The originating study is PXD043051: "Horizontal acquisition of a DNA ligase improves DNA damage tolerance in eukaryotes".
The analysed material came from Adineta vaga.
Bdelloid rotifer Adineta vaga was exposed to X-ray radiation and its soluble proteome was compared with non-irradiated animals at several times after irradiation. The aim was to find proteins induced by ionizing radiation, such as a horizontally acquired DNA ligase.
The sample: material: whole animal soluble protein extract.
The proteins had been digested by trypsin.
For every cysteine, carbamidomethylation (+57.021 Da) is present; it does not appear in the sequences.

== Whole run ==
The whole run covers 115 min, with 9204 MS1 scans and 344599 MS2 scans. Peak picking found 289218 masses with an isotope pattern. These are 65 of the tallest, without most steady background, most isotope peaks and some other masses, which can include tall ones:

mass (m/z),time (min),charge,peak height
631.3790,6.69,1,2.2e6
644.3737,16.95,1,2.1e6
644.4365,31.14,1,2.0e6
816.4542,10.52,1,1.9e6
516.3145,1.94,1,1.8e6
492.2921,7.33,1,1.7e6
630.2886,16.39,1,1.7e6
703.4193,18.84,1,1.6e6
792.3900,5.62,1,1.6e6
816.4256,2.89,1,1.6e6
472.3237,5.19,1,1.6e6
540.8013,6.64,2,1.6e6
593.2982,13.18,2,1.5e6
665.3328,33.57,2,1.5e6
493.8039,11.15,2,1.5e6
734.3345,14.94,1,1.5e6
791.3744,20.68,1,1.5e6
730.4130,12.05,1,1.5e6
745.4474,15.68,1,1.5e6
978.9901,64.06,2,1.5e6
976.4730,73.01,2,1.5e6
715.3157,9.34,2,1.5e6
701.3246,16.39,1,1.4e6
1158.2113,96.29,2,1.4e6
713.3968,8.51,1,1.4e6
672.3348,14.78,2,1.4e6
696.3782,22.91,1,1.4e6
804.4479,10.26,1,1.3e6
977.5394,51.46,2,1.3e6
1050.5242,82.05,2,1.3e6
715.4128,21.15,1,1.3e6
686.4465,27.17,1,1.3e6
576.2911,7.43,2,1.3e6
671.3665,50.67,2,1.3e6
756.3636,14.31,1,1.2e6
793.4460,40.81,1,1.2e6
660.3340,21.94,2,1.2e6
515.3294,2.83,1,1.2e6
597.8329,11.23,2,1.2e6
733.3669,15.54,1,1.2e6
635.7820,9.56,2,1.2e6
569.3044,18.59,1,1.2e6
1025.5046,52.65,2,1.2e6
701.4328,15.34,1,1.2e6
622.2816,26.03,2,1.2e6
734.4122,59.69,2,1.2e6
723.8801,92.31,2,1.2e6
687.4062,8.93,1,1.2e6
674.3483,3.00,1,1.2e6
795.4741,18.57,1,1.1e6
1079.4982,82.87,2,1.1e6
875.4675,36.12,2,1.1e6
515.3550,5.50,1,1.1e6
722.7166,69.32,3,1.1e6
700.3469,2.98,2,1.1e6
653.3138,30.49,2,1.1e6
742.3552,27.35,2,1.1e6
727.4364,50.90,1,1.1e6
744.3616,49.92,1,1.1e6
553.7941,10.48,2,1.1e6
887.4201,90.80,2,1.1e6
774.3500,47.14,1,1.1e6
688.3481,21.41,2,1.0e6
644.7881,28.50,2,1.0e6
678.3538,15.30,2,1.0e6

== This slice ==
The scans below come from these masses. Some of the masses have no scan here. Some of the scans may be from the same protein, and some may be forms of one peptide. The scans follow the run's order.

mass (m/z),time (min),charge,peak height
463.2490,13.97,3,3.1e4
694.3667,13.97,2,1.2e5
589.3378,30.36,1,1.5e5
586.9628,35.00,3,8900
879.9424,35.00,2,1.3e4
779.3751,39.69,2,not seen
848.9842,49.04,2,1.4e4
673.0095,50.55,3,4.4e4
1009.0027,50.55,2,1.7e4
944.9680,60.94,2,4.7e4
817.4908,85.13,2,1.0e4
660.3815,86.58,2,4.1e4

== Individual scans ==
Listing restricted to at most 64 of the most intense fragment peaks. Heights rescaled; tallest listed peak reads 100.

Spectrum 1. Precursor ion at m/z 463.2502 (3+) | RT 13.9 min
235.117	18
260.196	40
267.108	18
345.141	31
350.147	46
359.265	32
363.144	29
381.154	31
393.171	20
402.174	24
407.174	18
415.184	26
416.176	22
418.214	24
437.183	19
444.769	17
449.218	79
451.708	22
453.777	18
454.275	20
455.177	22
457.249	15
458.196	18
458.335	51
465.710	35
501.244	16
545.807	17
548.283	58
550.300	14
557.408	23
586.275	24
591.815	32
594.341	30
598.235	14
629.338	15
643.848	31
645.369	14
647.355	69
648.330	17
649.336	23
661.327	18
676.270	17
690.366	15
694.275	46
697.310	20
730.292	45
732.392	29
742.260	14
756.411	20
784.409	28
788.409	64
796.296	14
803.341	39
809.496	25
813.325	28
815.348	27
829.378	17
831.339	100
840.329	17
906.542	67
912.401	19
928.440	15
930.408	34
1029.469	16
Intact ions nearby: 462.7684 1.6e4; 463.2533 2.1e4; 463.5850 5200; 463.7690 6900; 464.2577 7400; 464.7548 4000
Likeliest peptide: TNEHPDHVVVIK
Conf.: high, 99%
From: Inositol-3-phosphate synthase (EDS130_LOCUS8245, A0A813XHH7, Adineta ricciae)
Interpreted peaks: y2 (260.196), b3 (345.141), internal HPD (350.147), y3 (359.265), internal NEH-H2O (363.144), internal NEH (381.154), b7-H2O^2+ (407.174), b7^2+ (416.176), y8-H2O^2+ (444.769), internal PDHV (449.218), y8^2+ (453.777), y8^2+ M+1 (454.275), prec-H2O^3+ (457.249), y4 (458.335), b8^2+ (465.710), internal PDHVV (548.283), y5 (557.408), y11^2+ (643.848), internal PDHVVV (647.355), b6-H2O (676.270), b6 (694.275), a7 (803.341), y7 (809.496), b7-H2O (813.325), b7 (831.339), y8 (906.542), b8-H2O (912.401), b8 (930.408), b9 (1029.469)

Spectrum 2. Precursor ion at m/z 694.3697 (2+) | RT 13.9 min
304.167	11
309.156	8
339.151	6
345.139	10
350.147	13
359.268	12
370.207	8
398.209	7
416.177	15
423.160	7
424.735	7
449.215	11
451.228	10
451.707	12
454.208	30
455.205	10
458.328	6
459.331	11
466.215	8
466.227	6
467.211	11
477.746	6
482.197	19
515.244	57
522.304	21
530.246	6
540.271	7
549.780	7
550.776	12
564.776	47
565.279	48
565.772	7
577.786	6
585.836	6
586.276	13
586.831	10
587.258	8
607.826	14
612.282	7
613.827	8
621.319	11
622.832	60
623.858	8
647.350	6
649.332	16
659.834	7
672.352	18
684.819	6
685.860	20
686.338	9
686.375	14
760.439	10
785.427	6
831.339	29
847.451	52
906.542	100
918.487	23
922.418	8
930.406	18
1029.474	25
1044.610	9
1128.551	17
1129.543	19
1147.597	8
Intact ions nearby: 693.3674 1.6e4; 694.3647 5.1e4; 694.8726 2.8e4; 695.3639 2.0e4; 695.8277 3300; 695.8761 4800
The same neutral mass as scan 1, in a different charge state and at about the same time. Shared peaks include that scan's b3, b7, b7^2+, b8, b9, y3, y4 and y8.
Likeliest peptide: TNEHPDHVVVIK
Conf.: high, 99%
From: Inositol-3-phosphate synthase (EDS130_LOCUS8245, A0A813XHH7, Adineta ricciae)
Interpreted peaks: b3 (345.139), internal HPD (350.147), y3 (359.268), b7^2+ (416.177), internal PDHV (449.215), internal DHVV (451.228), a4 (454.208), y4 (458.328), b4 (482.197), b9^2+ (515.244), y9^2+ (522.304), b10^2+ (564.776), b10^2+ M+1 (565.279), y10^2+ (586.831), b11^2+ (621.319), internal PDHVVV (647.350), prec-NH3^2+ (685.860), b7 (831.339), y8 (906.542), b8 (930.406), b9 (1029.474), b10 (1128.551)

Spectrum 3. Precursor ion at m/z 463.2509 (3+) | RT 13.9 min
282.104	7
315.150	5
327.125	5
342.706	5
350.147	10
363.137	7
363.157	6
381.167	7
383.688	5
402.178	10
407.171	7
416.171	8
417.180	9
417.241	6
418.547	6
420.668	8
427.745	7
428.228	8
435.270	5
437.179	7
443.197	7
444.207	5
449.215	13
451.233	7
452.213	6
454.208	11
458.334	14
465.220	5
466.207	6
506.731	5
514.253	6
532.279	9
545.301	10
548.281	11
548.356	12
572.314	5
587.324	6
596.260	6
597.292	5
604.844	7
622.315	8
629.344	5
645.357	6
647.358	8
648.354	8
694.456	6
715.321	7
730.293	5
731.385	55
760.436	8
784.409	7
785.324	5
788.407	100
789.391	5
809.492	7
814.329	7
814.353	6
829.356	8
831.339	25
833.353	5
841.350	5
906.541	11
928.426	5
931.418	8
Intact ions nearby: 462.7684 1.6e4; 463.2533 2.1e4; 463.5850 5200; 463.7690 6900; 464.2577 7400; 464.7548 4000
Same precursor as scan 1 and at about the same time. The peaks in common include that scan's b7, b7^2+, y4, y7 and y8.
Likeliest peptide: TNEHPDHVVVIK
Conf.: fairly high, 90%
From: Inositol-3-phosphate synthase (EDS130_LOCUS8245, A0A813XHH7, Adineta ricciae)
Interpreted peaks: b3-H2O (327.125), b7-H2O^2+ (407.171), b7^2+ (416.171), y4 (458.334), b9-NH3^2+ (506.731), y6 (694.456), y7 (809.492), b7 (831.339), y8 (906.541)

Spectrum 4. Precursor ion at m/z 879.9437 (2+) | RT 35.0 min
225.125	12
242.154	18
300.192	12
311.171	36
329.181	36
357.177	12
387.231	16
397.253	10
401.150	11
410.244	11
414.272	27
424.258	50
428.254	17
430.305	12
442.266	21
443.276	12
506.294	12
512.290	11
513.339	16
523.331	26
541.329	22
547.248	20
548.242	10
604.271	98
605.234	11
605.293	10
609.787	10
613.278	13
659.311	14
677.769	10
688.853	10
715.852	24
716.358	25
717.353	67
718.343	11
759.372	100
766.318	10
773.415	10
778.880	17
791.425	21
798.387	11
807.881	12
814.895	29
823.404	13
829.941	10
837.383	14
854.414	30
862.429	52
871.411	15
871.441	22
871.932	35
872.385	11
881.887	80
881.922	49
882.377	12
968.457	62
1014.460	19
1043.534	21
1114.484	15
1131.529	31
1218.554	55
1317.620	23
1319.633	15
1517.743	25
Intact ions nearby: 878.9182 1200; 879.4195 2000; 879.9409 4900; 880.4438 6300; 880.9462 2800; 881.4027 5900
Likeliest peptide: LQSIVSYNHLGNNDGK
Conf.: high, 99%
From: Inositol-3-phosphate synthase (EDS130_LOCUS8245, A0A813XHH7, Adineta ricciae)
Interpreted peaks: b2-NH3 (225.125), b2 (242.154), internal SIV (300.192), b3-H2O (311.171), b3 (329.181), a4 (414.272), b4-H2O (424.258), internal QSIV (428.254), b4 (442.266), a5 (513.339), b5-H2O (523.331), b5 (541.329), y5 (547.248), y6 (604.271), y11^2+ (609.787), y12^2+ (659.311), y13^2+ (715.852), y13^2+ M+1 (716.358), y7 (717.353), y14^2+ (759.372), b7-H2O (773.415), b7 (791.425), b15-NH3^2+ (798.387), y15-NH3^2+ (814.895), y15^2+ (823.404), y8-NH3 (837.383), y8 (854.414), prec-NH3^2+ (871.441), y9 (968.457), y10-NH3 (1114.484), y10 (1131.529), y11 (1218.554), y12 (1317.620), y14 (1517.743)

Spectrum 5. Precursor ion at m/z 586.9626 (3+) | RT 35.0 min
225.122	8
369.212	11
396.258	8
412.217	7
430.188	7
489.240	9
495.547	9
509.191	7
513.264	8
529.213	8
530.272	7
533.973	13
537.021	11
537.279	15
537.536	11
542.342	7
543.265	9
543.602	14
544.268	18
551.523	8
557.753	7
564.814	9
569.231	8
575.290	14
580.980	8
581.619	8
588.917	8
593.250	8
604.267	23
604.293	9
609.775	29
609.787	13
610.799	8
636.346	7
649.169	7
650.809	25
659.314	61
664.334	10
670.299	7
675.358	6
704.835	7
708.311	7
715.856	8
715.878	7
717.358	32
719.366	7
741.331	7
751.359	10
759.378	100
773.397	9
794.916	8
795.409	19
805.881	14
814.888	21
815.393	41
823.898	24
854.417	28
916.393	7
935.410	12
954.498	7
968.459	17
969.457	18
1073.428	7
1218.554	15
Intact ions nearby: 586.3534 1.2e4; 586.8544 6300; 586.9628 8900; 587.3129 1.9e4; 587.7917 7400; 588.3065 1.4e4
The same neutral mass as scan 4, at another charge and at about the same time. Shared peaks include that scan's y7, y8, y9, y11, y11^2+, y12^2+, y13^2+ and y14^2+.
Likeliest peptide: LQSIVSYNHLGNNDGK
Conf.: high, 99%
From: Inositol-3-phosphate synthase (EDS130_LOCUS8245, A0A813XHH7, Adineta ricciae)
Interpreted peaks: b2-NH3 (225.122), b9-NH3^2+ (513.264), y10-NH3^2+ (557.753), y6 (604.267), y11^2+ (609.775), y12-NH3^2+ (650.809), y12^2+ (659.314), y13^2+ (715.856), y7 (717.358), y14^2+ (759.378), y15-NH3^2+ (814.888), y15-NH3^2+ M+1 (815.393), y8 (854.417), y9 (968.459), y9 M+1 (969.457), y11 (1218.554)

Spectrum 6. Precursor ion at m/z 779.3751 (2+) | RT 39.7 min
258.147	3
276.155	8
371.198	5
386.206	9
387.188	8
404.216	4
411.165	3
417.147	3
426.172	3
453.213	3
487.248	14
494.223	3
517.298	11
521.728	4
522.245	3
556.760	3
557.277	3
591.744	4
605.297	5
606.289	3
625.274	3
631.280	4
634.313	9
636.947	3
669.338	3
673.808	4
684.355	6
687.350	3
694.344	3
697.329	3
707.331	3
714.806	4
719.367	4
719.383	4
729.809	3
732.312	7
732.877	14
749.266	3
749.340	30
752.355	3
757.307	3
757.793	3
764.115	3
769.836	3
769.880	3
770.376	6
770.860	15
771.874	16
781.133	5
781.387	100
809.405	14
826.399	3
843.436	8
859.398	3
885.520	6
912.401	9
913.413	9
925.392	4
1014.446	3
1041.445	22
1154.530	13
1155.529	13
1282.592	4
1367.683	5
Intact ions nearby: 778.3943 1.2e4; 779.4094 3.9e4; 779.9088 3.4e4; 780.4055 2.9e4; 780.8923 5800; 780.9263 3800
Likeliest peptide: RACVFDYELQEK
Conf.: high, 99%
From: Inositol-3-phosphate synthase (EDS130_LOCUS8245, A0A813XHH7, Adineta ricciae)
Interpreted peaks: y2-H2O (258.147), y2 (276.155), y3-H2O (386.206), y3-NH3 (387.188), y3 (404.216), b4 (487.248), y4 (517.298), b5 (634.313), b6-NH3 (732.312), b6 (749.340), prec-NH3^2+ (770.860), y6 (809.405), b7 (912.401), b8 (1041.445), b9 (1154.530), b9 M+1 (1155.529), b10 (1282.592)

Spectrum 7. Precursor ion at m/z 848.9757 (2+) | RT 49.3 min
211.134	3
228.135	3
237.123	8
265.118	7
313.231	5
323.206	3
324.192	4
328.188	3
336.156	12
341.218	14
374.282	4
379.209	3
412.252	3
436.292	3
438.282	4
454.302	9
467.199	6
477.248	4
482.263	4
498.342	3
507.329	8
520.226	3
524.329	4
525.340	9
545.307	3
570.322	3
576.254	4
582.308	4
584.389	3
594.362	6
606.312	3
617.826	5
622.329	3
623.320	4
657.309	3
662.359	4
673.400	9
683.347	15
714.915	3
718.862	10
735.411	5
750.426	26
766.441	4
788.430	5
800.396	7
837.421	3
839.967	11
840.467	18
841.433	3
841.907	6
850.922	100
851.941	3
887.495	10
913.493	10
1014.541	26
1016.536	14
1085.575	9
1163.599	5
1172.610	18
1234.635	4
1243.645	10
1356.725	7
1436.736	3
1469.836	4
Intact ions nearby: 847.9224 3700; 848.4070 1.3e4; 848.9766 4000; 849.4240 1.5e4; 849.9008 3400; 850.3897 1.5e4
Likeliest peptide: QVLLASATYPEHIVR
Conf.: high, 99%
From: Inositol-3-phosphate synthase (EDS130_LOCUS8245, A0A813XHH7, Adineta ricciae)
Interpreted peaks: b2 (228.135), internal TY-CO (237.123), internal TY (265.118), b3-H2O (323.206), b3-NH3 (324.192), internal ATY (336.156), b3 (341.218), b4-H2O (436.292), b4 (454.302), internal PEHI (477.248), b5-H2O (507.329), y4 (524.329), b5 (525.340), b6-H2O (594.362), y11^2+ (622.329), y13^2+ (735.411), y6 (750.426), b8-H2O (766.441), prec-H2O^2+ (839.967), prec-NH3^2+ (840.467), y7 (913.493), y8 (1014.541), y9 (1085.575), y10 (1172.610), y11 (1243.645), y12 (1356.725)

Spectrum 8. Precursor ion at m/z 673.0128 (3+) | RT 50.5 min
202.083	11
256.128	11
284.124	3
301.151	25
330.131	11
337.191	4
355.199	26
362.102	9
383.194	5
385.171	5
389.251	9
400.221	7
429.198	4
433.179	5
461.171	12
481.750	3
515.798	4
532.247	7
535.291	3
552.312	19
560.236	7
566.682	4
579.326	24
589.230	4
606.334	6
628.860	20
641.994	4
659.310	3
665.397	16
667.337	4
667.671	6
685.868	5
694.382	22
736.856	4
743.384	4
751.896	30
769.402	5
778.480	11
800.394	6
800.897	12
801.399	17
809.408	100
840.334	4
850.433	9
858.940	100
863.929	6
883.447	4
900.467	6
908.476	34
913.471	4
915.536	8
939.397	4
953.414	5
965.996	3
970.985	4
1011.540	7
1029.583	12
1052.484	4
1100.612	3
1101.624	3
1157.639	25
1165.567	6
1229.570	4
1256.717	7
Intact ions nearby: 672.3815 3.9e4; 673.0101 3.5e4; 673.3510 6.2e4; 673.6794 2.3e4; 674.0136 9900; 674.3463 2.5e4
Likeliest peptide: SNVVDDMVGANHLLYNKK
Conf.: high, 99%
From: Inositol-3-phosphate synthase (EDS130_LOCUS8245, A0A813XHH7, Adineta ricciae)
Interpreted peaks: b2 (202.083), b3-NH3 (284.124), b3 (301.151), internal VDD (330.131), internal DDM (362.102), b4-NH3 (383.194), y3 (389.251), b4 (400.221), internal VVDD (429.198), internal VDDM (461.171), y4-NH3 (535.291), y4 (552.312), y10^2+ (579.326), y11^2+ (628.860), y5 (665.397), prec-NH3^3+ (667.337), prec-NH3^3+ M+1 (667.671), y12-NH3^2+ (685.868), y12^2+ (694.382), y13-NH3^2+ (743.384), y13^2+ (751.896), y6 (778.480), y14-H2O^2+ (800.394), y14-NH3^2+ (800.897), y14-NH3^2+ M+1 (801.399), y14^2+ (809.408), y15-NH3^2+ (850.433), y15^2+ (858.940), y16^2+ (908.476), y7 (915.536), y8 (1029.583), y9 (1100.612), y9 M+1 (1101.624), y10 (1157.639), y11 (1256.717)

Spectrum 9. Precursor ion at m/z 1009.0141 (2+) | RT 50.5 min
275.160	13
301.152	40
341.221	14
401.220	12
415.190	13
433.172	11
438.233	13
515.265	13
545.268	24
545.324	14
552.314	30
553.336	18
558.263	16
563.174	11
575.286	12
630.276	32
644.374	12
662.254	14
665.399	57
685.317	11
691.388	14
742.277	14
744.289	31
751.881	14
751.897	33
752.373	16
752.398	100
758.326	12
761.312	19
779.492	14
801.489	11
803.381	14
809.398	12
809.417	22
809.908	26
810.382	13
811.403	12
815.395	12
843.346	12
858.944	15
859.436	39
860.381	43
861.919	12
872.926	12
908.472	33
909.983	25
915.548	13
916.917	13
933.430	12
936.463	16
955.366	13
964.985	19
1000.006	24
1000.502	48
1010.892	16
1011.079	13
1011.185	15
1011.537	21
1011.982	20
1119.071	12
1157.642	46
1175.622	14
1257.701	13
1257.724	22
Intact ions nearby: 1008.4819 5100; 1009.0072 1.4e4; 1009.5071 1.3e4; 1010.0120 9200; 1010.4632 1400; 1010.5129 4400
The same neutral mass as scan 8, at another charge and at about the same time. Shared peaks include that scan's y4, y5, y7, y10, y13^2+, y14^2+, y15^2+ and y16^2+.
Likeliest peptide: SNVVDDMVGANHLLYNKK
Conf.: high, 99%
From: Inositol-3-phosphate synthase (EDS130_LOCUS8245, A0A813XHH7, Adineta ricciae)
Interpreted peaks: b3 (301.152), y4 (552.314), b6 (630.276), y5 (665.399), b7-NH3 (744.289), y13^2+ (751.897), b7 (761.312), y14^2+ (809.398), b8-NH3 (843.346), y15^2+ (858.944), b8 (860.381), y16^2+ (908.472), y7 (915.548), prec-H2O^2+ (1000.006), prec-NH3^2+ (1000.502), y10 (1157.642)

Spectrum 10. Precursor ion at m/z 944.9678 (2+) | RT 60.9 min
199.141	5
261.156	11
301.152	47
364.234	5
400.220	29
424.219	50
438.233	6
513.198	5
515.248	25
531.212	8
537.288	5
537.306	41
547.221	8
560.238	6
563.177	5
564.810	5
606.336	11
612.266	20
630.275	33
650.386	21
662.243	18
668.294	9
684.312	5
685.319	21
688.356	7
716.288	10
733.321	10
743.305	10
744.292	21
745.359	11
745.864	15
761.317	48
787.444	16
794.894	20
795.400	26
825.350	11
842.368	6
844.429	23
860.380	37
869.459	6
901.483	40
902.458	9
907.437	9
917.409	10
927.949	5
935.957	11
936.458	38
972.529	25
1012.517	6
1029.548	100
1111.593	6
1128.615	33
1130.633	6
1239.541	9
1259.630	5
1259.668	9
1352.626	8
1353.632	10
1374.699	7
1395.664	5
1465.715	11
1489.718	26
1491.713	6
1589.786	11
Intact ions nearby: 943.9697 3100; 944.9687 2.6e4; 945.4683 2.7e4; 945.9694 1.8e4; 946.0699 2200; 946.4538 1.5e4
Relative to scan 9, this peptide measures about 128.09 Da lighter. Shared peaks include that scan's b3, b6, b7 and b8. Shifted by that mass, divided by the ion's charge: that scan's y4 to 424.219 (y3 here), y5 to 537.306 (y4 here), y7 to 787.444 (y6 here), y10 to 1029.548 (y9 here), y14^2+ to 745.359 (y13^2+ here).
Likeliest peptide: SNVVDDMVGANHLLYNK
Conf.: high, 99%
From: Inositol-3-phosphate synthase (EDS130_LOCUS8245, A0A813XHH7, Adineta ricciae)
Interpreted peaks: y2 (261.156), b3 (301.152), internal HLL (364.234), b4 (400.220), y3 (424.219), b5 (515.248), y4 (537.306), y10^2+ (564.810), b6-H2O (612.266), b6 (630.275), y5 (650.386), b13-NH3^2+ (668.294), a7 (733.321), b7-H2O (743.305), b7-NH3 (744.292), y13^2+ (745.359), y13^2+ M+1 (745.864), b7 (761.317), y6 (787.444), y14^2+ (794.894), y14^2+ M+1 (795.400), b8-H2O (842.368), y15^2+ (844.429), b8 (860.380), y7 (901.483), b9 (917.409), prec-H2O^2+ (935.957), prec-NH3^2+ (936.458), y8 (972.529), y9-NH3 (1012.517), y9 (1029.548), y10-NH3 (1111.593), y10 (1128.615), b12 (1239.541), y11 (1259.668), b13 (1352.626), b13 M+1 (1353.632), y12 (1374.699), b14 (1465.715), y13 (1489.718)

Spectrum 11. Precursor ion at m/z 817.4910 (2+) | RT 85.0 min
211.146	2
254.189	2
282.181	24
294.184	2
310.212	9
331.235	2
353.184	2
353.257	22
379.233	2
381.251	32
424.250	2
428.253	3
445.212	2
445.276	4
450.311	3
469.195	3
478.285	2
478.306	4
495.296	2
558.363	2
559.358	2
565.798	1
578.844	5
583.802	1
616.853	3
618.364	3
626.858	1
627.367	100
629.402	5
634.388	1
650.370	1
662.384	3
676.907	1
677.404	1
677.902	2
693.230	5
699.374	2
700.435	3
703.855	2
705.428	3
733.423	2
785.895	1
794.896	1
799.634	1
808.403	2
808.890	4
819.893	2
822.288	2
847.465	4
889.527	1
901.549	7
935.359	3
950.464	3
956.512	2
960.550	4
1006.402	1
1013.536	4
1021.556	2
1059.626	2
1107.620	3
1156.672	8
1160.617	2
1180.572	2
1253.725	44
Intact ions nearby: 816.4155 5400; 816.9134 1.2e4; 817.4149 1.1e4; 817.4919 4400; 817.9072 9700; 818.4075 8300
Likeliest peptide: APLVPPGTPVINALFK
Conf.: high, 99%
From: Inositol-3-phosphate synthase (EDS130_LOCUS8245, A0A813XHH7, Adineta ricciae)
Interpreted peaks: internal PL (211.146), a3 (254.189), b3 (282.181), y2 (294.184), internal PLV (310.212), internal PPGT (353.184), a4 (353.257), b4 (381.251), a5 (450.311), b5 (478.306), internal PVINA (495.296), y11^2+ (578.844), y12-H2O^2+ (618.364), y12^2+ (627.367), y13^2+ (676.907), y13^2+ M+1 (677.404), y13^2+ M+2 (677.902), y6 (705.428), b8 (733.423), y8 (901.549), y10 (1059.626), b12 (1156.672), y12 (1253.725)

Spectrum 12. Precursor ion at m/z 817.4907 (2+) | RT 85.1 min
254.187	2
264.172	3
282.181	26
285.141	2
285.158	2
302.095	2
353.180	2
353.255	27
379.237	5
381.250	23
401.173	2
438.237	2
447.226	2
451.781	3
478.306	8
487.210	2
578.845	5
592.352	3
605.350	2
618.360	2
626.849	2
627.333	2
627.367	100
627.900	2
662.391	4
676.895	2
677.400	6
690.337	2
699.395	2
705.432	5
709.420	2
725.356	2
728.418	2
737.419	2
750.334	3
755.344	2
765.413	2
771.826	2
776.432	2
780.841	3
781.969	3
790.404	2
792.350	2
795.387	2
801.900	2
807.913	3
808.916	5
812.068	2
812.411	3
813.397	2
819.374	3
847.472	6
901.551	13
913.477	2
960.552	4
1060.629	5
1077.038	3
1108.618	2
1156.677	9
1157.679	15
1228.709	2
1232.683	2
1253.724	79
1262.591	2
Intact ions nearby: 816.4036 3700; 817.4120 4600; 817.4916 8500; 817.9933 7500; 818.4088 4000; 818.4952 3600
The same precursor as scan 11 and at about the same time. The peaks in common include scan 11's b5, b12, y6, y8, y11^2+, y12, y12^2+ and y13^2+.
Likeliest peptide: APLVPPGTPVINALFK
Conf.: high, 99%
From: Inositol-3-phosphate synthase (EDS130_LOCUS8245, A0A813XHH7, Adineta ricciae)
Interpreted peaks: a3 (254.187), b3-H2O (264.172), b3 (282.181), internal PPGT (353.180), a4 (353.255), b4 (381.250), b5 (478.306), y11^2+ (578.845), y5 (592.352), y12-H2O^2+ (618.360), y12^2+ (627.367), y13^2+ (676.895), y6 (705.432), y15^2+ (781.969), y8 (901.551), b12 (1156.677), y12 (1253.724)

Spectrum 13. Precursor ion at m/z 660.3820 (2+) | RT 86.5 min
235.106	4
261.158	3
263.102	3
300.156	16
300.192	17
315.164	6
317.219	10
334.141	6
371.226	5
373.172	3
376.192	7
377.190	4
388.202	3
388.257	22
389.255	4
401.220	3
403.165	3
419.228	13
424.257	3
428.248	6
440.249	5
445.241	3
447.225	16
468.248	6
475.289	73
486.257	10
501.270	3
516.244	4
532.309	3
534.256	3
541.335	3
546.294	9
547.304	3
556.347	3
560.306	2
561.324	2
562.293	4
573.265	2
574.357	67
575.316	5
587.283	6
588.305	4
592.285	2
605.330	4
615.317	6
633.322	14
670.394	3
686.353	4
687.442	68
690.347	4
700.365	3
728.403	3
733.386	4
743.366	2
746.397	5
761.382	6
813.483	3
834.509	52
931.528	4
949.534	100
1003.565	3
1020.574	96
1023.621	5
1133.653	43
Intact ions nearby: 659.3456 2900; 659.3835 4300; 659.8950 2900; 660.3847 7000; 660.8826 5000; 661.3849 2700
Likeliest peptide: SVLADFLVSAGLK
Conf.: high, 99%
From: Inositol-3-phosphate synthase (EDS130_LOCUS8245, A0A813XHH7, Adineta ricciae)
Interpreted peaks: internal DF-CO (235.106), internal FL (261.158), internal DF (263.102), internal LAD (300.156), b3 (300.192), internal VSAG (315.164), y3 (317.219), internal ADF (334.141), b4 (371.226), y4 (388.257), internal LADF (447.225), b5-H2O (468.248), y5 (475.289), b5 (486.257), y6-H2O (556.347), y6 (574.357), a6 (605.330), b6-H2O (615.317), b6 (633.322), y7 (687.442), b7-H2O (728.403), y8 (834.509), y9-H2O (931.528), y9 (949.534), y10 (1020.574), y11 (1133.653)

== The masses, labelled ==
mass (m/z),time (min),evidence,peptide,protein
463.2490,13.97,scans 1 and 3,TNEHPDHVVVIK,Inositol-3-phosphate synthase (A0A813XHH7)
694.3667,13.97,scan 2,TNEHPDHVVVIK,Inositol-3-phosphate synthase (A0A813XHH7)
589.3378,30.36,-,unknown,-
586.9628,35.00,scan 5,LQSIVSYNHLGNNDGK,Inositol-3-phosphate synthase (A0A813XHH7)
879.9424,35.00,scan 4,LQSIVSYNHLGNNDGK,Inositol-3-phosphate synthase (A0A813XHH7)
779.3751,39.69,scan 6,RACVFDYELQEK,Inositol-3-phosphate synthase (A0A813XHH7)
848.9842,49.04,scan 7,QVLLASATYPEHIVR,Inositol-3-phosphate synthase (A0A813XHH7)
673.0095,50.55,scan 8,SNVVDDMVGANHLLYNKK,Inositol-3-phosphate synthase (A0A813XHH7)
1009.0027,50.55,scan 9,SNVVDDMVGANHLLYNKK,Inositol-3-phosphate synthase (A0A813XHH7)
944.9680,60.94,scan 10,SNVVDDMVGANHLLYNK,Inositol-3-phosphate synthase (A0A813XHH7)
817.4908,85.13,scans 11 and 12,APLVPPGTPVINALFK,Inositol-3-phosphate synthase (A0A813XHH7)
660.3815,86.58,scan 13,SVLADFLVSAGLK,Inositol-3-phosphate synthase (A0A813XHH7)

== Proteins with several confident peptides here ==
- Scans 1, 2, 3, 4, 5, 6, 7, 8, 9, 10, 11, 12 and 13: 8 peptides of Inositol-3-phosphate synthase (EDS130_LOCUS8245, A0A813XHH7, Adineta ricciae). These scans cover residues 194-208, 706-717, 868-896, 912-941 and 1023-1038 of its 1075 residues.